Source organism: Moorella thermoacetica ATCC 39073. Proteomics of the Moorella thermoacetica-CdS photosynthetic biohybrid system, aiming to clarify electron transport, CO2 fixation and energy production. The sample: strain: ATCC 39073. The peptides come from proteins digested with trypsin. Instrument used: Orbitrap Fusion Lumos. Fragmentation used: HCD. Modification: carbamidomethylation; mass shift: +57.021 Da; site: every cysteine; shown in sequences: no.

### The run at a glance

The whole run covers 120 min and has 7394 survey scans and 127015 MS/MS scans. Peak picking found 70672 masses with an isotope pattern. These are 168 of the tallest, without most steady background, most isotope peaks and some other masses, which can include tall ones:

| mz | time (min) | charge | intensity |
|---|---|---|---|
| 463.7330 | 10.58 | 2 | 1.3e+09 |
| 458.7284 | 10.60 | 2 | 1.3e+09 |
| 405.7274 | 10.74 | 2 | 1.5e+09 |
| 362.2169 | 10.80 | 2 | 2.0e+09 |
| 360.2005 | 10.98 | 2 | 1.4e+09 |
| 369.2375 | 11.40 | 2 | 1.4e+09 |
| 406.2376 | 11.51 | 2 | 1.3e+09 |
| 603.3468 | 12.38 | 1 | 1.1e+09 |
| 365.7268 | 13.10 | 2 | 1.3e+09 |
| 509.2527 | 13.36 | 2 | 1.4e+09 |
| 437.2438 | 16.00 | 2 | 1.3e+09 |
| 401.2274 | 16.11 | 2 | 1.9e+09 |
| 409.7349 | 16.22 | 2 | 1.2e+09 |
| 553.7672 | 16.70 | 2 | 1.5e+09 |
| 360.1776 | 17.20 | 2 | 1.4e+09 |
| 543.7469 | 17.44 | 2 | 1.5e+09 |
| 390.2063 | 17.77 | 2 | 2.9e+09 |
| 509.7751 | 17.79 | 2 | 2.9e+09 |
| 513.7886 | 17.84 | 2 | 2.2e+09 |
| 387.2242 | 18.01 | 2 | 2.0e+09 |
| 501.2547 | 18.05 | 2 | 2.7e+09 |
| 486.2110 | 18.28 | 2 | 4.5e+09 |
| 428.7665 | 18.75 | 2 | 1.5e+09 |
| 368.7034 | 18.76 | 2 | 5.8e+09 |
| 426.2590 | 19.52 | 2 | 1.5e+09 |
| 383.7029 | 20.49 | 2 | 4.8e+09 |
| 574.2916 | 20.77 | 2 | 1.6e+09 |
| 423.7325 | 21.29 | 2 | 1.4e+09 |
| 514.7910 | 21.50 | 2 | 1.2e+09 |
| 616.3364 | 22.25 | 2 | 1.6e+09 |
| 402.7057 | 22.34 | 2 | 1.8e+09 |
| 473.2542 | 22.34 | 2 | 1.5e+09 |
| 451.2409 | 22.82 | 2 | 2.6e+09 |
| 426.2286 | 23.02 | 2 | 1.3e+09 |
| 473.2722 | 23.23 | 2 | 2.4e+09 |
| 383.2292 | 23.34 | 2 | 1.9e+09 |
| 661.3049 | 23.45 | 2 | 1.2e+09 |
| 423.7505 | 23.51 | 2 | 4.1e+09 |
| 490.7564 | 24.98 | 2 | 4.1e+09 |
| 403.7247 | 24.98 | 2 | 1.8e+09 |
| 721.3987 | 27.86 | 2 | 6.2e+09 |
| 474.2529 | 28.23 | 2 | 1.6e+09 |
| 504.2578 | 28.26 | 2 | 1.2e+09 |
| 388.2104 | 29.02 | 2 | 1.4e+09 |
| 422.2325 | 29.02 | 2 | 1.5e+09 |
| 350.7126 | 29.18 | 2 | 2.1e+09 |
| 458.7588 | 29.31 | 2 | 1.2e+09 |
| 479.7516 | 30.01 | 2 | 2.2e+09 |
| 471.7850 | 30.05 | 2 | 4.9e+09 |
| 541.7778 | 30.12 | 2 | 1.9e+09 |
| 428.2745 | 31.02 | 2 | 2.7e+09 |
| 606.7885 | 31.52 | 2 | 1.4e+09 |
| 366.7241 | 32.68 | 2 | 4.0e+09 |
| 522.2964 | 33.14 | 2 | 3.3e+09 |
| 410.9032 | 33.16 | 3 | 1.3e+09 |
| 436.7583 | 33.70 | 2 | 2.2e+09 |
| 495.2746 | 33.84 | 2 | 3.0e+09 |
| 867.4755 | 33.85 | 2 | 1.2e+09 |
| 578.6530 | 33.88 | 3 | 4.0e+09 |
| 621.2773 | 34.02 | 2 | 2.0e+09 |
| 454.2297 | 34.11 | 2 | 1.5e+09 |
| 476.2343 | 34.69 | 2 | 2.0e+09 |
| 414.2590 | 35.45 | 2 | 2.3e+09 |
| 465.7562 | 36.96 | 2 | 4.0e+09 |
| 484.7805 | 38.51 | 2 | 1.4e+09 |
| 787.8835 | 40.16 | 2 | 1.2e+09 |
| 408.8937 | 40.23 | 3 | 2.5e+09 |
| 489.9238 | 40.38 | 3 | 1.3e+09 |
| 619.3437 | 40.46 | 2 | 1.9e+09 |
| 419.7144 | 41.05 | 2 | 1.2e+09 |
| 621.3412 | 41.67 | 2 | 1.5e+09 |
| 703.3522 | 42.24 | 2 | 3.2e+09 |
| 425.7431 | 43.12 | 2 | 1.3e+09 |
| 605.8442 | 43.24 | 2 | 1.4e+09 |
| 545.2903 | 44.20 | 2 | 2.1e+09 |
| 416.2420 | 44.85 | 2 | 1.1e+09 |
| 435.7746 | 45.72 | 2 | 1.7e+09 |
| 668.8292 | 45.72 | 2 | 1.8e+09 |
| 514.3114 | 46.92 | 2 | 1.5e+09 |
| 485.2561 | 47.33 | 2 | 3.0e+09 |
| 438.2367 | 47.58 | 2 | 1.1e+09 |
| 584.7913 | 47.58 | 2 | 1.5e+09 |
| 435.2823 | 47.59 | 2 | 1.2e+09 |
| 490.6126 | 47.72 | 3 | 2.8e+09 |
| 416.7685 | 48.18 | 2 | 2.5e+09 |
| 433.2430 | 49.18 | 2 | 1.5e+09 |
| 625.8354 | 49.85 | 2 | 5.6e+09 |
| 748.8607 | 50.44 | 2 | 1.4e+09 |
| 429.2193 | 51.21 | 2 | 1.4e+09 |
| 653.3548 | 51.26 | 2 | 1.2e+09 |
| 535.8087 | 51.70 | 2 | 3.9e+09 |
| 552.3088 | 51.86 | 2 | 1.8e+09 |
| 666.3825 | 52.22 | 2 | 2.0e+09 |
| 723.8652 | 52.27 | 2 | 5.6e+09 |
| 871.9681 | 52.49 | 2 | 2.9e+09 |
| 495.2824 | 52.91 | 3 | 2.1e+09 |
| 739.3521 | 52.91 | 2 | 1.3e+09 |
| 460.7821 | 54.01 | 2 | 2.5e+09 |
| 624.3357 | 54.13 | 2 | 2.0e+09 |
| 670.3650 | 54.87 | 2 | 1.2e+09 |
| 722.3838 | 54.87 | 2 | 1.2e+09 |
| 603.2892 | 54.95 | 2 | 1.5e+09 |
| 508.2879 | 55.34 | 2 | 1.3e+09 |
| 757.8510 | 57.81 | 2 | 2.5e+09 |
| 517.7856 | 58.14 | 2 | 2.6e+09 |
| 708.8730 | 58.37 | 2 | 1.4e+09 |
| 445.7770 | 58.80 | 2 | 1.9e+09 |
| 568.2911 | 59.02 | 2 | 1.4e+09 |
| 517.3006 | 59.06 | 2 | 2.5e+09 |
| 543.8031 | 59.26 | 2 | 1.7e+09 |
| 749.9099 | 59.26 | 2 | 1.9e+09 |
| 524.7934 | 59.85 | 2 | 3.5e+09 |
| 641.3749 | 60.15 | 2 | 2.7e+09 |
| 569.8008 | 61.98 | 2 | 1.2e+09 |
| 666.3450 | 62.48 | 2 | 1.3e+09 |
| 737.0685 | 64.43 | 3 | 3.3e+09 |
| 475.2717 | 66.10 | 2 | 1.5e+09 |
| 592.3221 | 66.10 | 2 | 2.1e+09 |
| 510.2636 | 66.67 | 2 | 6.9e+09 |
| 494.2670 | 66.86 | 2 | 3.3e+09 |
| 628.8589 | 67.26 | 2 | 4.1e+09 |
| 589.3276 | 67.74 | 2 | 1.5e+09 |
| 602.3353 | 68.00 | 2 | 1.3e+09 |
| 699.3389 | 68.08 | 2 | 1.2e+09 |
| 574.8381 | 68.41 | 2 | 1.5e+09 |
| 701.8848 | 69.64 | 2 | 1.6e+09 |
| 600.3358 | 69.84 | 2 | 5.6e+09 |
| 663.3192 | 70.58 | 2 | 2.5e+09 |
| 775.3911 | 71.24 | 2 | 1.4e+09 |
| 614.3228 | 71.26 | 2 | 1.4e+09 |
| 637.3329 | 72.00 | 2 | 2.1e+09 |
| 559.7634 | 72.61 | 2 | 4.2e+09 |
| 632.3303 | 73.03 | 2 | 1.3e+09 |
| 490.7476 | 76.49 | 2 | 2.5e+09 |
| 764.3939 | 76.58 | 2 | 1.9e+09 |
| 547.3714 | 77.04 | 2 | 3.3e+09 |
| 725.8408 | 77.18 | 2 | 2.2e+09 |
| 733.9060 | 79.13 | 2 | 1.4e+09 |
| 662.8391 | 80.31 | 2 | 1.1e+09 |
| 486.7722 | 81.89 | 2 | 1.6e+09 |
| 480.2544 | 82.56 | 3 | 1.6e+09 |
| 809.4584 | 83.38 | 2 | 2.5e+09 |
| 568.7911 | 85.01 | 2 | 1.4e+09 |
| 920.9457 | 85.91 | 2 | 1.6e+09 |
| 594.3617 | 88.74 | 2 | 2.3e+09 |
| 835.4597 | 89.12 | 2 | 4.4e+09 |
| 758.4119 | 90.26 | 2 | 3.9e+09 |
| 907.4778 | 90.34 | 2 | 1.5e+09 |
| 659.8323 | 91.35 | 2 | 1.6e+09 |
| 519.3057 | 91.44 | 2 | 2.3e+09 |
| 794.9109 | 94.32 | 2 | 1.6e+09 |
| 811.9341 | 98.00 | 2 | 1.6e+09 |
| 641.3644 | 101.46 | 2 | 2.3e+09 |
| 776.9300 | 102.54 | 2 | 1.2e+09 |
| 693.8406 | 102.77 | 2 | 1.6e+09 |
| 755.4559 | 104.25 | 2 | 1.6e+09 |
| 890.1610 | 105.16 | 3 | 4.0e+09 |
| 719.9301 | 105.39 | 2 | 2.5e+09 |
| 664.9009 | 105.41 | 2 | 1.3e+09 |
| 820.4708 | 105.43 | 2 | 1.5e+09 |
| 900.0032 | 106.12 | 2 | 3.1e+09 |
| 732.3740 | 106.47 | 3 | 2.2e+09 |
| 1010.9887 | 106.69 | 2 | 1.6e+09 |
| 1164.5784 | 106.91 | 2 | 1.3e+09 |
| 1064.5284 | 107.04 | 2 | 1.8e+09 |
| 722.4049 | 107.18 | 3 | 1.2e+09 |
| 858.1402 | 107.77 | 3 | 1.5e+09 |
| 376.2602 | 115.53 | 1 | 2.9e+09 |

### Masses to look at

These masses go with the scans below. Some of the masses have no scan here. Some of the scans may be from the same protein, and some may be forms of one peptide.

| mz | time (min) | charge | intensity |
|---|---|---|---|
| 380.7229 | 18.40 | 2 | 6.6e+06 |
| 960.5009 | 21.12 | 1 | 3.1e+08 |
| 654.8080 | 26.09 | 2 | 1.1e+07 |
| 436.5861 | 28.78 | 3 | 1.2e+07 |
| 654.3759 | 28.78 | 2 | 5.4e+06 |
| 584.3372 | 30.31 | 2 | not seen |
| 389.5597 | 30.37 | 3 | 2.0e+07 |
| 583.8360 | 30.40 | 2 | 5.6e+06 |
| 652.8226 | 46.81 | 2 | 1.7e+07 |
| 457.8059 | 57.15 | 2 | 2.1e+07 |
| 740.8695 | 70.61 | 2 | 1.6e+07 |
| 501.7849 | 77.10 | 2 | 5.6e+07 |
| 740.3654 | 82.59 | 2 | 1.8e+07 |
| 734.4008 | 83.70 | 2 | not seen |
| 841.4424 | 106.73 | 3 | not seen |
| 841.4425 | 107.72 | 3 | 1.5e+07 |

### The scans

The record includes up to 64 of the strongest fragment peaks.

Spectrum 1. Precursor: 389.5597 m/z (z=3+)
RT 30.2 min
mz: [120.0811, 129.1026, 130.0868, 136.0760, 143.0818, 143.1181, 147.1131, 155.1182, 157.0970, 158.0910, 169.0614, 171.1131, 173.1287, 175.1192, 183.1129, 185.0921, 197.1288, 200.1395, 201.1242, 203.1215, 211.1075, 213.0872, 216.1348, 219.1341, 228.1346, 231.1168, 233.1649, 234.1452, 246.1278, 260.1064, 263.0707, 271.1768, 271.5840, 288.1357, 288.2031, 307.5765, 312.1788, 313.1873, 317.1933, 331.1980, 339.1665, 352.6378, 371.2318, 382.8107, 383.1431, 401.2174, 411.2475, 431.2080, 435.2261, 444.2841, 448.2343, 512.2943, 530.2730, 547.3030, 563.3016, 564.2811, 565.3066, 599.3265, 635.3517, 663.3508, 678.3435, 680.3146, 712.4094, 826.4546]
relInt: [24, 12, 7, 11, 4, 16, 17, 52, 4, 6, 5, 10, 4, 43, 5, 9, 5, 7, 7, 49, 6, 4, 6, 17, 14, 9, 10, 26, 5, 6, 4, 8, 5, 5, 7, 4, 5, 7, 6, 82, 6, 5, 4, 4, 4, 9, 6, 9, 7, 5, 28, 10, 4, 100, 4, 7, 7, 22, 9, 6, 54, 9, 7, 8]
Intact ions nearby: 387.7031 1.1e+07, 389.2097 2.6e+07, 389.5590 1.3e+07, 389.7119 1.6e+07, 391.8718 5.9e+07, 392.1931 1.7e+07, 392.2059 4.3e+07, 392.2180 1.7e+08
Candidates, best first:
- VQLNISTVHR (99%)
Fragment matches:
175.12 y1
599.33 y5
228.13 b2
512.29 y4
826.45 y7
712.41 y6
200.14 a2
158.09 y1-NH3
411.25 y3
211.11 b2-NH3
312.18 y2

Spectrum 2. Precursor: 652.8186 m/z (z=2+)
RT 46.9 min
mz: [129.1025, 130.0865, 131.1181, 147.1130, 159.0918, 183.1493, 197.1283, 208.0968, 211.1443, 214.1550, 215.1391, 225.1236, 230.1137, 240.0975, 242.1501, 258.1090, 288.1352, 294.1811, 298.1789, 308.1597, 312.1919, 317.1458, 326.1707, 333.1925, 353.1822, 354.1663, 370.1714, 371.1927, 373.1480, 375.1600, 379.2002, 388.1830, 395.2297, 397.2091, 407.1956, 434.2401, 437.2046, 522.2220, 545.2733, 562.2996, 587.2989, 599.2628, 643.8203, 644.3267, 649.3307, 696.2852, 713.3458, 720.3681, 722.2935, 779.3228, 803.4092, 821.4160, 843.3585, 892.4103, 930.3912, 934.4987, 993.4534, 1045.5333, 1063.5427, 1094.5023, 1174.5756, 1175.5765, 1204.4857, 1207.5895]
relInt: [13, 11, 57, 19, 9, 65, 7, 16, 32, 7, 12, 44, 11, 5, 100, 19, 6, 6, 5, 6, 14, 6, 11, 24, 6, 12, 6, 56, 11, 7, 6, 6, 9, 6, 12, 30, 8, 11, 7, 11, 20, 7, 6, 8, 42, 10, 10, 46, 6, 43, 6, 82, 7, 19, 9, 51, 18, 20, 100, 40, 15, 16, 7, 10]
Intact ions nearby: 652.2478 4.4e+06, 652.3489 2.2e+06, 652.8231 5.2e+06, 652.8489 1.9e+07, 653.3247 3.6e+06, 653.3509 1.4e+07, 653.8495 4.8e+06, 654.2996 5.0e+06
Candidates, best first:
- PLTTLGAEDMEK (90%)
Fragment matches:
242.15 internal LGA
183.15 a2
371.19 internal LGAE
779.32 y7
1094.50 y10
211.14 b2
258.11 internal GAE
147.11 y1
892.41 y8
993.45 y9
312.19 b3
129.10 y1-H2O
407.20 y3
522.22 y4
130.09 y1-NH3
1207.59 y11
395.23 b4-H2O
644.33 precursor-H2O^2 isotope
643.82 precursor-H2O^2
294.18 b3-H2O
240.10 internal GAE-H2O

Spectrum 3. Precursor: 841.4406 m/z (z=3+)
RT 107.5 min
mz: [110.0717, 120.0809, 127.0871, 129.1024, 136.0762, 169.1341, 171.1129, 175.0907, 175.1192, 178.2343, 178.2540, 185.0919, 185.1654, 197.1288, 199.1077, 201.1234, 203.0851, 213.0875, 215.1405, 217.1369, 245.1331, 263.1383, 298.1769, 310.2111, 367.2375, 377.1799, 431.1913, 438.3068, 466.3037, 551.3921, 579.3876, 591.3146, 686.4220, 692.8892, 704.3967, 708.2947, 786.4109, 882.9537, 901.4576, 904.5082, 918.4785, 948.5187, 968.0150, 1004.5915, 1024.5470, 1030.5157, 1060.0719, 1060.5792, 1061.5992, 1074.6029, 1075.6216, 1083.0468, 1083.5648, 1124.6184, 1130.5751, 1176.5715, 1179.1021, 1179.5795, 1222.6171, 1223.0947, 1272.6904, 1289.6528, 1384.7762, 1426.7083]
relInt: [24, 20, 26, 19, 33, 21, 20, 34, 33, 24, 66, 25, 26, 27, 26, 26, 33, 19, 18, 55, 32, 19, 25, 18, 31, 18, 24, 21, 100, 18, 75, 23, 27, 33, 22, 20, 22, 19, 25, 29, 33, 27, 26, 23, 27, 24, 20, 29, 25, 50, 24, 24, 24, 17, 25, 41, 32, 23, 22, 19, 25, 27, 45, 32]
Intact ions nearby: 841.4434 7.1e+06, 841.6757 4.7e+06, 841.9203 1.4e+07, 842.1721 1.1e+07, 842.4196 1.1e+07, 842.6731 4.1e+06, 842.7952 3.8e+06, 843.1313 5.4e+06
Candidates, best first:
- MLLSSLTDDELDKLFDGVILER (90%)
Fragment matches:
217.14 a2
175.12 y1
245.13 b2
686.42 y6
948.52 y8
1061.60 y9
1083.05 y19^2
120.08 immonium F
Probably co-isolated: AMVENYVISPSLEEYLVHLFQDLNSSTHK (4+, m/z 841.67): b2 203.09, y7 786.41, y10 1176.57, y11 1289.65, y12 1426.71

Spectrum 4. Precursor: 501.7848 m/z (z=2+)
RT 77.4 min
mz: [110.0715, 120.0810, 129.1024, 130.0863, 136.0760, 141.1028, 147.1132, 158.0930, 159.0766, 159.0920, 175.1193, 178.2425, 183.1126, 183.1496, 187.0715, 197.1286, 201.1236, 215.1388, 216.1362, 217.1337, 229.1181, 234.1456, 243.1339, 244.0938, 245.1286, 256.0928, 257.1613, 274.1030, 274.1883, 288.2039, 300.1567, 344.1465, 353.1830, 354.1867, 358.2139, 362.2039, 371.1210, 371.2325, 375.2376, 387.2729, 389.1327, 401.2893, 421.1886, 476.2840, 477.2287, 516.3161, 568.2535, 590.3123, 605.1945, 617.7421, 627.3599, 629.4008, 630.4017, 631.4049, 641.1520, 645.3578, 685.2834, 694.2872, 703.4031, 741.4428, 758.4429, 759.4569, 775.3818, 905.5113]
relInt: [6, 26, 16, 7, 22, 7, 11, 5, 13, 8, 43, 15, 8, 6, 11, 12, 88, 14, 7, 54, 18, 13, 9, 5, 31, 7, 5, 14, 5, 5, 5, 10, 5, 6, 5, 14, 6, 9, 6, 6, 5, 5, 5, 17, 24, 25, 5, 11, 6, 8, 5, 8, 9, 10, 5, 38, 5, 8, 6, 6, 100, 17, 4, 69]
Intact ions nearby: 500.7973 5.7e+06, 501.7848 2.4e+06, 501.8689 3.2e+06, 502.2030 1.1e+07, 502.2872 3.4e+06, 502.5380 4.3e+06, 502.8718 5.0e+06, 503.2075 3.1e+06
Candidates, best first:
- PFLEELVR (99%)
Fragment matches:
758.44 y6
905.51 y7
217.13 a2
175.12 y1
645.36 y5
245.13 b2
120.08 immonium F
516.32 y4
215.14 internal LE-CO
243.13 internal LE
387.27 y3
358.21 b3
257.16 y2-NH3
274.19 y2
158.09 y1-NH3

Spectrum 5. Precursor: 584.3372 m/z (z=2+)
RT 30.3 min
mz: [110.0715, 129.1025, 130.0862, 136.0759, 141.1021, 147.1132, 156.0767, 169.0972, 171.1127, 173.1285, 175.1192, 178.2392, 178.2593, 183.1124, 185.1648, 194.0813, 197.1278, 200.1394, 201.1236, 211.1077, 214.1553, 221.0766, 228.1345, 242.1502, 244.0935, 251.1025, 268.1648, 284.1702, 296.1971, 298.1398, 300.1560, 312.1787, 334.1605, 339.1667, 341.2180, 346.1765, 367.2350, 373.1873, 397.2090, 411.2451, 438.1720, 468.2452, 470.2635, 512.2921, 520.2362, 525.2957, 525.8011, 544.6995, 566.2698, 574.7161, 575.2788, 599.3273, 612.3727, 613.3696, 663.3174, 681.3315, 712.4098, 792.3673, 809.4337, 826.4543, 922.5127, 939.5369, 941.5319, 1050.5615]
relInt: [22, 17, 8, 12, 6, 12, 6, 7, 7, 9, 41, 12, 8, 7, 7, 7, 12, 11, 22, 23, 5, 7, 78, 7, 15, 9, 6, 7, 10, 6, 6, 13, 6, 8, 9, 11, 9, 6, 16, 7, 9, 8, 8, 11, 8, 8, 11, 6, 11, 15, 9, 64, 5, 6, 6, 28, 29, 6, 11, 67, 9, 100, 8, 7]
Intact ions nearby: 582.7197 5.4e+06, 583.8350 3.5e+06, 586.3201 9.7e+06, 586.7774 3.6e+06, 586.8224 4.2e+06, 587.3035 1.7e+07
Candidates, best first:
- VQLNISTVHR at M+1 (99%)
Fragment matches:
939.54 y8
228.13 b2
826.45 y7
599.33 y5
175.12 y1
712.41 y6
211.11 b2-NH3
201.12 internal IS
110.07 immonium H
312.18 y2
200.14 a2
809.43 y7-NH3
512.29 y4
525.80 y9-H2O^2 isotope
922.51 y8-NH3
173.13 internal IS-CO
341.22 b3
525.30 y9-H2O^2
1050.56 y9-NH3
183.11 internal IS-H2O
242.15 internal QL
411.25 y3
214.16 internal QL-CO

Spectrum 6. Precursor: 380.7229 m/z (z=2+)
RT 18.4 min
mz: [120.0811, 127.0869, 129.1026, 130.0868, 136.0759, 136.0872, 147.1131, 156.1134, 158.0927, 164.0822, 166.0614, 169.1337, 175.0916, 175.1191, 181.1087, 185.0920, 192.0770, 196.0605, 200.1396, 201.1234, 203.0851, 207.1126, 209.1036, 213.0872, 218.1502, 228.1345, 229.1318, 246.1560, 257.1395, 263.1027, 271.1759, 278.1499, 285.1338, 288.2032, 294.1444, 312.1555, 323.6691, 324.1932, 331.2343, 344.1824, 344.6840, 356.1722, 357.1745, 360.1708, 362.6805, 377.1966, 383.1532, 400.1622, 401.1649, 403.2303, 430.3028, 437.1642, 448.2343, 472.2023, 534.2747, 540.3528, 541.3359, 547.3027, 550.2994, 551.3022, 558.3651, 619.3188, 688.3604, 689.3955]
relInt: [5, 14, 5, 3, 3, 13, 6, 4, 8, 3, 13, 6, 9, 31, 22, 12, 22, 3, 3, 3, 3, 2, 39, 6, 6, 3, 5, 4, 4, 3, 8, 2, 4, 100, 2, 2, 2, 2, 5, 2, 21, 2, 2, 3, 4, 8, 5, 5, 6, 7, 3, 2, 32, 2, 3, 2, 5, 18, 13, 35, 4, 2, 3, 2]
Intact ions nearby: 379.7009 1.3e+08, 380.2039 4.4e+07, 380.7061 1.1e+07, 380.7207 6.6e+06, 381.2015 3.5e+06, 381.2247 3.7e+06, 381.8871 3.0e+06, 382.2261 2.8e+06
Candidates, best first:
- AMQVLAK (90%)
Fragment matches:
175.09 a2
147.11 y1
218.15 y2
331.23 y3
129.10 y1-H2O
541.34 y5-NH3
558.37 y5
203.09 b2
130.09 y1-NH3
430.30 y4
201.12 y2-NH3
200.14 y2-H2O
689.40 y6
Probably co-isolated: DPVAMAR (2+, m/z 380.19): y1 175.12, b2 213.09, y2 246.16, b3 312.16, y3 377.20, y4 448.23, y5 547.30

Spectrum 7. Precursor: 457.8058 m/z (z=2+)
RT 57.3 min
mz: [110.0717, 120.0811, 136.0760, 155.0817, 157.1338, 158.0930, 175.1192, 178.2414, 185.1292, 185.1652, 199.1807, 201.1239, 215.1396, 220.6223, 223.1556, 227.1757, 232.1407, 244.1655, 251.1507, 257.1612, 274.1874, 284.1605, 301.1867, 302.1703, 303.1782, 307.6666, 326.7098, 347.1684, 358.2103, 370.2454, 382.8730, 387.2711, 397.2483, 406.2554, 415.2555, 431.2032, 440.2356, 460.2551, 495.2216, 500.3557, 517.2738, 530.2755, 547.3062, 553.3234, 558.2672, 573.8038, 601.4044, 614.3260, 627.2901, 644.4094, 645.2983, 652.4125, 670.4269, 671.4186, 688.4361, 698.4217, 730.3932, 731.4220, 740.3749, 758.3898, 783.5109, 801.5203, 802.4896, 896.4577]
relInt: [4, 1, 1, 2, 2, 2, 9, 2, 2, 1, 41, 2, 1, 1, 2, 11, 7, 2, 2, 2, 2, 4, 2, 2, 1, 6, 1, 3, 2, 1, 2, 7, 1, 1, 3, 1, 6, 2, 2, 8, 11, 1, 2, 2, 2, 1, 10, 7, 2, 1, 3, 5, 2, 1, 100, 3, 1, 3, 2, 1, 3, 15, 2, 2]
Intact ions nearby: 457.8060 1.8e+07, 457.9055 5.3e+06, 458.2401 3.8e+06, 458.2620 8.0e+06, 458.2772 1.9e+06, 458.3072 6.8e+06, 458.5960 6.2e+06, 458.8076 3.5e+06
Candidates, best first:
- LLSTLIVR (99%)
Fragment matches:
688.44 y6
199.18 a2
801.52 y7
227.18 b2
601.40 y5
175.12 y1
500.36 y4
387.27 y3
284.16 internal LST-H2O
783.51 y7-H2O
415.26 b4
670.43 y6-H2O
274.19 y2
257.16 y2-NH3
302.17 internal LST
201.12 internal LS
158.09 y1-NH3
370.25 y3-NH3
215.14 internal TL
397.25 b4-H2O

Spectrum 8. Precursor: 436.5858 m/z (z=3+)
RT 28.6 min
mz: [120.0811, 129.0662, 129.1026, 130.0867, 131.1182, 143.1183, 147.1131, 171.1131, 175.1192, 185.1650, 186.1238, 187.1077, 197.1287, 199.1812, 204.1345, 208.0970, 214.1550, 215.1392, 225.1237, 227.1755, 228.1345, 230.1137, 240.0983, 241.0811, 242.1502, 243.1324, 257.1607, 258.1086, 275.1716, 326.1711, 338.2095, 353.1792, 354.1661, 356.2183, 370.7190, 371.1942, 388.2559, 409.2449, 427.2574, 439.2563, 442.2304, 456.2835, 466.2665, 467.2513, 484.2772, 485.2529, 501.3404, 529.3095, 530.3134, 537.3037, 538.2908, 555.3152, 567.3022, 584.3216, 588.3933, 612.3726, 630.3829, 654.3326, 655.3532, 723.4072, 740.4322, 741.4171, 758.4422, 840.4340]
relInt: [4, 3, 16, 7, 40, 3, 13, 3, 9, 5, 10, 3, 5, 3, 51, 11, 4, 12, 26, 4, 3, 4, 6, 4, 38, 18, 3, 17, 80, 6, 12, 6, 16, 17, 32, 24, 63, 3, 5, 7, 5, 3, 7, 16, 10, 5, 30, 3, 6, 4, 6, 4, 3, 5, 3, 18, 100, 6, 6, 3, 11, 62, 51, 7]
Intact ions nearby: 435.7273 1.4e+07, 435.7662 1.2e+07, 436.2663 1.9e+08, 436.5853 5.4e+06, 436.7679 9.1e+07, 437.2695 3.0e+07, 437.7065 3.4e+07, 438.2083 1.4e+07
Candidates, best first:
- IVAAISVSGPHTR (90%)
Fragment matches:
175.12 y1
840.43 y8
654.33 y6
185.17 a2
567.30 y5
Probably co-isolated: IQEILAGK (2+, m/z 436.27): y1 147.11, y2 204.13, b2 242.15, y3 275.17, b3 371.19, y4 388.26, b4 484.28, y5 501.34, y6 630.38, y7 758.44

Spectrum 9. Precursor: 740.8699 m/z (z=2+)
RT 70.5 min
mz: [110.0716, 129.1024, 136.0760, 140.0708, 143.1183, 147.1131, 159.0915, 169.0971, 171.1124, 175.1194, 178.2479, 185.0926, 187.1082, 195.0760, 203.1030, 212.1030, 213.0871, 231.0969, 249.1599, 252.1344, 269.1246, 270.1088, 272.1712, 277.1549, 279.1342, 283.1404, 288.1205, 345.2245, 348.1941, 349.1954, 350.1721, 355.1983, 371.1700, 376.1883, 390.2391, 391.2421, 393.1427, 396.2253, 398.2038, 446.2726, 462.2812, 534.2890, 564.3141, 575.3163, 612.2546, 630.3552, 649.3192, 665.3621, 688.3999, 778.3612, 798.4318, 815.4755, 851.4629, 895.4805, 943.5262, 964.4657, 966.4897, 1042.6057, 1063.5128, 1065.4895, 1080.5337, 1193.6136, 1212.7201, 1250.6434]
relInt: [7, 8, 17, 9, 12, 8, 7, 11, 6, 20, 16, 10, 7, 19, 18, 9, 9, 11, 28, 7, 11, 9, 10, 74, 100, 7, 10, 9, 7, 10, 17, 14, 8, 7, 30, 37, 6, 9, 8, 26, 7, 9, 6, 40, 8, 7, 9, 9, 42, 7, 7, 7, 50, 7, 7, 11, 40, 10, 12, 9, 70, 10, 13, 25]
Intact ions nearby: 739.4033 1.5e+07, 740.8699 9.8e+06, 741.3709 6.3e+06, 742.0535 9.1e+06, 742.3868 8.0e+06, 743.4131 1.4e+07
Candidates, best first:
- ETGLNDYIETGIR (99%)
Fragment matches:
1080.53 y9
851.46 y7
688.40 y6
575.32 y5
966.49 y8
446.27 y4
1250.64 y11
175.12 y1
203.10 a2
136.08 immonium Y
1063.51 y9-NH3
231.10 b2
1193.61 y10
288.12 b3
345.22 y3
213.09 b2-H2O
270.11 b3-H2O
393.14 internal NDY

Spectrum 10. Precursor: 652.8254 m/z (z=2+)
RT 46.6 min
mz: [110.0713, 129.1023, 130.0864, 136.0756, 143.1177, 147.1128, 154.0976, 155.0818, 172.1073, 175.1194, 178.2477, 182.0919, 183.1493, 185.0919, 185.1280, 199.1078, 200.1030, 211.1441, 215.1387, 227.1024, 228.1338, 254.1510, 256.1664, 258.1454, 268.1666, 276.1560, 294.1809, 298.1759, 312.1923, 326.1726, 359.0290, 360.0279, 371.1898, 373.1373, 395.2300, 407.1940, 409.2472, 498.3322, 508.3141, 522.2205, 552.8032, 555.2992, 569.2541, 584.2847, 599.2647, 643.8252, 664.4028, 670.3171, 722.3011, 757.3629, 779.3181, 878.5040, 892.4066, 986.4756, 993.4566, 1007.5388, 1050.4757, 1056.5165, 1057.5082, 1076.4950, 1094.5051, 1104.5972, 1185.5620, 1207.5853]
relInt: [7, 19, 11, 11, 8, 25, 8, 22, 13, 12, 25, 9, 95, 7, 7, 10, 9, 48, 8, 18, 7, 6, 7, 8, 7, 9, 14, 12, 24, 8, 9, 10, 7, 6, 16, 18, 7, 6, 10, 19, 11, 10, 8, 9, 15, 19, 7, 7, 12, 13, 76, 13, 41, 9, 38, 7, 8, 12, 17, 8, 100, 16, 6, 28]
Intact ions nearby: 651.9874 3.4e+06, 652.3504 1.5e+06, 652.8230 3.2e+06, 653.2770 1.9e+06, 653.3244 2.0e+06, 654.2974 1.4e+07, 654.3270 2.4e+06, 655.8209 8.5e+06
The same precursor as scan 2 and at about the same time. Shared peaks include that scan's y1, y3, y4, y7, y8, y9, y10 and y11.
Candidates, best first:
- PLTTLGAEDMEK (99%)
Fragment matches:
1094.51 y10
183.15 a2
779.32 y7
211.14 b2
892.41 y8
993.46 y9
1207.59 y11
147.11 y1
312.19 b3
129.10 y1-H2O
643.83 precursor-H2O^2
522.22 y4
407.19 y3
395.23 b4-H2O
294.18 b3-H2O
722.30 y6
130.09 y1-NH3
508.31 b5-H2O
276.16 y2
258.15 y2-H2O
1076.50 y10-H2O
215.14 internal LT
371.19 internal LGAE
373.14 internal GAED

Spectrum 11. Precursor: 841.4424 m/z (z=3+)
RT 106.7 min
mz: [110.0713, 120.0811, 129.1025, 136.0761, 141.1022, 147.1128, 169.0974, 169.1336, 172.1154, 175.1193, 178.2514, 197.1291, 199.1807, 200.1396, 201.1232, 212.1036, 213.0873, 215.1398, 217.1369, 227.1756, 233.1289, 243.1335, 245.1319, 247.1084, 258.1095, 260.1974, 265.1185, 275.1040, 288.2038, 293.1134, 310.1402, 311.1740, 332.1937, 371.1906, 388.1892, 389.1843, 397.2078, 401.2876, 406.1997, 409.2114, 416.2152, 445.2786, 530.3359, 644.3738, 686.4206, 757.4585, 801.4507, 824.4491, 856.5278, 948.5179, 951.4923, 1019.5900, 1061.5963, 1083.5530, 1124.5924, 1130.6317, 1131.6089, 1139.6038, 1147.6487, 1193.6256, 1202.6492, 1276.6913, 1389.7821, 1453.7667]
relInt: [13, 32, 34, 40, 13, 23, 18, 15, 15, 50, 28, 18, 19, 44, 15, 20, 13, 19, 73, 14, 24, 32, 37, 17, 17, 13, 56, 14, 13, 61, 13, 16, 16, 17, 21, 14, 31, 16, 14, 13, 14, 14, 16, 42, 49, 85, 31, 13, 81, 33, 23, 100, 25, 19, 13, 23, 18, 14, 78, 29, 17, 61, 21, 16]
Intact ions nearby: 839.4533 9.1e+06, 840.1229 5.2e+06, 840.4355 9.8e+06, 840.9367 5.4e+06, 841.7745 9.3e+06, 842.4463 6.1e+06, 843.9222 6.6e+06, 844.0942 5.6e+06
The same precursor as scan 3. The peaks in common include scan 3's b2, y1, y6, y8 and y9.
Candidates, best first:
- MLLSSLTDDELDKLFDGVILER (90%)
Fragment matches:
217.14 a2
175.12 y1
686.42 y6
245.13 b2
948.52 y8
120.08 immonium F
801.45 y7
1061.60 y9
530.34 y4
1139.60 y20^2
Probably co-isolated: EYLEQYVLNELIR (2+, m/z 841.44): y2 288.20, b2 293.11, y3 401.29, b3 406.20, y5 644.37, y6 757.46, y7 856.53, y8 1019.59, y9 1147.65, y10 1276.69, y11 1389.78

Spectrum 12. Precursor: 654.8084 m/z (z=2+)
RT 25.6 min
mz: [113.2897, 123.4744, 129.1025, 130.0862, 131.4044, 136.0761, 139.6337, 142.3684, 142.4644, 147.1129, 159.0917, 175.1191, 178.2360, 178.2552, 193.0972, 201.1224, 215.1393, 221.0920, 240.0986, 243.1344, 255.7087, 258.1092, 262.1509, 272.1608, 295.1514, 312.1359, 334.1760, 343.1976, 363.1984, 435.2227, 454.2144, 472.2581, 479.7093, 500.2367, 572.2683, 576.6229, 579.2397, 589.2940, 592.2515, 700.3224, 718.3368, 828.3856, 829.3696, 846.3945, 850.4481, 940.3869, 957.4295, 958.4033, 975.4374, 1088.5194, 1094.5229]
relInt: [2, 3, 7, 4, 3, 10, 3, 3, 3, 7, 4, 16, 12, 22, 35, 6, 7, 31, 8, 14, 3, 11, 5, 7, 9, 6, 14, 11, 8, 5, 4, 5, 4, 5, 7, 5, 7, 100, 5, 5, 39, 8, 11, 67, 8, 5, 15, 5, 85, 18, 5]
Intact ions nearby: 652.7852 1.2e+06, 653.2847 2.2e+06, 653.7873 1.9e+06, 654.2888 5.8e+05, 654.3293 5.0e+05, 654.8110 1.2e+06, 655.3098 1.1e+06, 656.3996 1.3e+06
Candidates, best first:
- GYIEQEPETSR (99%)
Fragment matches:
589.29 y5
975.44 y8
846.39 y7
718.34 y6
193.10 a2
221.09 b2
1088.52 y9
175.12 y1
957.43 y8-H2O
334.18 b3
243.13 internal IE
258.11 internal EQ
829.37 y7-NH3
136.08 immonium Y
295.15 y5^2
363.20 y3
240.10 internal EQ-H2O
828.39 y7-H2O
215.14 internal IE-CO
572.27 y5-NH3
500.24 internal IEQE
262.15 y2
958.40 y8-NH3
700.32 y6-H2O
479.71 y8-NH3^2

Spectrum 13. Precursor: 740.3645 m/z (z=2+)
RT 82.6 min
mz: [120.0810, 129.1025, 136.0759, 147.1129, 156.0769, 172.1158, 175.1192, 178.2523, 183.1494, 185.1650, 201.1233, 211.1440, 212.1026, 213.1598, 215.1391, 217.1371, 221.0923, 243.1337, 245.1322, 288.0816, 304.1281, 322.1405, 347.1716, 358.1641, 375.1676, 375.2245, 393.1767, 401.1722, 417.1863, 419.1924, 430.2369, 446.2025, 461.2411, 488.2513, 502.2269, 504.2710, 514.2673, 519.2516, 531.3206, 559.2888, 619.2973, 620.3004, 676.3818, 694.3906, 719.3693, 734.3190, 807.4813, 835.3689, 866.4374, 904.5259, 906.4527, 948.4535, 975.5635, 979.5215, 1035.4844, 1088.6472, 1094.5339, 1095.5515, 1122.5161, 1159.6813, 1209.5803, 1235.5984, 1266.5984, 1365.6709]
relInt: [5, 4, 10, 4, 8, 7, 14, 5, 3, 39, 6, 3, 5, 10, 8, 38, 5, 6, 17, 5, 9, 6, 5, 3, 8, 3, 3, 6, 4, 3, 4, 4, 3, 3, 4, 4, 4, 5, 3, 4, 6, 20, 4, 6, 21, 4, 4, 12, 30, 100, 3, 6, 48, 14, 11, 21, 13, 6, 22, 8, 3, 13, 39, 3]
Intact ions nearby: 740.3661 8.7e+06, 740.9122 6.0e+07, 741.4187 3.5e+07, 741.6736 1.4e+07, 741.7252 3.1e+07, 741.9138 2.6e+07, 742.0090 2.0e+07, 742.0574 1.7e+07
Candidates, best first:
- MLLSSLTDDELDK (99%)
Fragment matches:
217.14 a2
1122.52 y10
245.13 b2
1235.60 y11
835.37 y7
1035.48 y9
619.30 y5
948.45 y8
504.27 y4
734.32 y6
514.27 b5-H2O
147.11 y1
129.10 y1-H2O
358.16 internal DEL
375.22 y3
Probably co-isolated: YGTALAPIYTLAAR (2+, m/z 740.91): y1 175.12, b2 221.09, b3 322.14, b4 393.18, y6 694.39, y8 904.53, y9 975.56, y10 1088.65, y11 1159.68

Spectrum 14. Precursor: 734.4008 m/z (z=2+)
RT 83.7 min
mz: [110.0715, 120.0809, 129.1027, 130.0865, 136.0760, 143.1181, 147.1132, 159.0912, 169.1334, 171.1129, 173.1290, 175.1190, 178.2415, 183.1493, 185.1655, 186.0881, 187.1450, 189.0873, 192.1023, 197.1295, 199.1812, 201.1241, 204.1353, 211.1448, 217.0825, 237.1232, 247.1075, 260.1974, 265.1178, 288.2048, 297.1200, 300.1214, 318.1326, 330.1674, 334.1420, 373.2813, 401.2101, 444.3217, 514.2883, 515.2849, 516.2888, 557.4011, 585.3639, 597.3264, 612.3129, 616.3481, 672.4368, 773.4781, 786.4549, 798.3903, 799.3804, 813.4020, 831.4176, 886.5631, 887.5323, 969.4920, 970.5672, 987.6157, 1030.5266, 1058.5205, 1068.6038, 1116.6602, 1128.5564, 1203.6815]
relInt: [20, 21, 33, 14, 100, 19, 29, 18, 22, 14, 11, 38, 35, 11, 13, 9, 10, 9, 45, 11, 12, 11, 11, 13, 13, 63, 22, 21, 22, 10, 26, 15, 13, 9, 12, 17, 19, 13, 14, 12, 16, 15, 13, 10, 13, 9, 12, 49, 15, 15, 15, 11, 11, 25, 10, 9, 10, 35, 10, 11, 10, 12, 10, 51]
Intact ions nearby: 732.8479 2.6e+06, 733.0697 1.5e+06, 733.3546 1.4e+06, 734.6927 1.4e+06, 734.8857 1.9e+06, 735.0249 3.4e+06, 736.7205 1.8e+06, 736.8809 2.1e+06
Candidates, best first:
- YTSETITDLAILK (99%)
Fragment matches:
136.08 immonium Y
237.12 a2
1203.68 y11
773.48 y7
987.62 y9
129.10 y1-H2O
147.11 y1
886.56 y8
265.12 b2
247.11 b2-H2O
260.20 y2
373.28 y3
300.12 internal TSE-H2O
557.40 y5
130.09 y1-NH3
444.32 y4
318.13 internal TSE
217.08 internal SE
1116.66 y10
334.14 b3-H2O
672.44 y6
970.57 y9-NH3
330.17 internal ITD
189.09 internal TS

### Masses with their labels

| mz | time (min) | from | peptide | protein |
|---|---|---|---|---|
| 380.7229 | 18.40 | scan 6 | AMQVLAK | dacA |
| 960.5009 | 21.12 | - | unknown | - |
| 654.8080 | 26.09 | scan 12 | GYIEQEPETSR | Glycerol operon regulatory protein (Q2RJ95) |
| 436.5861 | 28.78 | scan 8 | IVAAISVSGPHTR | Glycerol operon regulatory protein (Q2RJ95) |
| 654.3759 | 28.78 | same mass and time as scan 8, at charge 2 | IVAAISVSGPHTR | Glycerol operon regulatory protein (Q2RJ95) |
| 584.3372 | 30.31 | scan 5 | VQLNISTVHR at M+1 | Glycerol operon regulatory protein (Q2RJ95) |
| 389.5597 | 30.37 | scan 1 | VQLNISTVHR | Glycerol operon regulatory protein (Q2RJ95) |
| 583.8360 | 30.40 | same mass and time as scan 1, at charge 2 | VQLNISTVHR | Glycerol operon regulatory protein (Q2RJ95) |
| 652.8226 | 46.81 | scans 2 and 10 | PLTTLGAEDMEK | dacA |
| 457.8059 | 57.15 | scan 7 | LLSTLIVR | Glycerol operon regulatory protein (Q2RJ95) |
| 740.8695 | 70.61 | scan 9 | ETGLNDYIETGIR | dacA |
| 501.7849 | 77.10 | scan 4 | PFLEELVR | Glycerol operon regulatory protein (Q2RJ95) |
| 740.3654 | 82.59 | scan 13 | MLLSSLTDDELDK | Glycerol operon regulatory protein (Q2RJ95) |
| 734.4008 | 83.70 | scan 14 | YTSETITDLAILK | Glycerol operon regulatory protein (Q2RJ95) |
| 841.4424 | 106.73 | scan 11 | MLLSSLTDDELDKLFDGVILER | Glycerol operon regulatory protein (Q2RJ95) |
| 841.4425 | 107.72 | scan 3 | MLLSSLTDDELDKLFDGVILER | Glycerol operon regulatory protein (Q2RJ95) |

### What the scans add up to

- Scans 1, 3, 4, 5, 7, 8, 11, 12, 13 and 14: 8 peptides of Glycerol operon regulatory protein (Moth_1180, Q2RJ95). These scans cover residues 43-71, 97-104, 154-188 and 224-236 of its 267 residues.
- Scans 2, 6, 9 and 10: 3 peptides of Diadenylate cyclase (dacA, Q2RGA4). These scans cover residues 109-120, 128-134 and 146-158 of its 277 residues.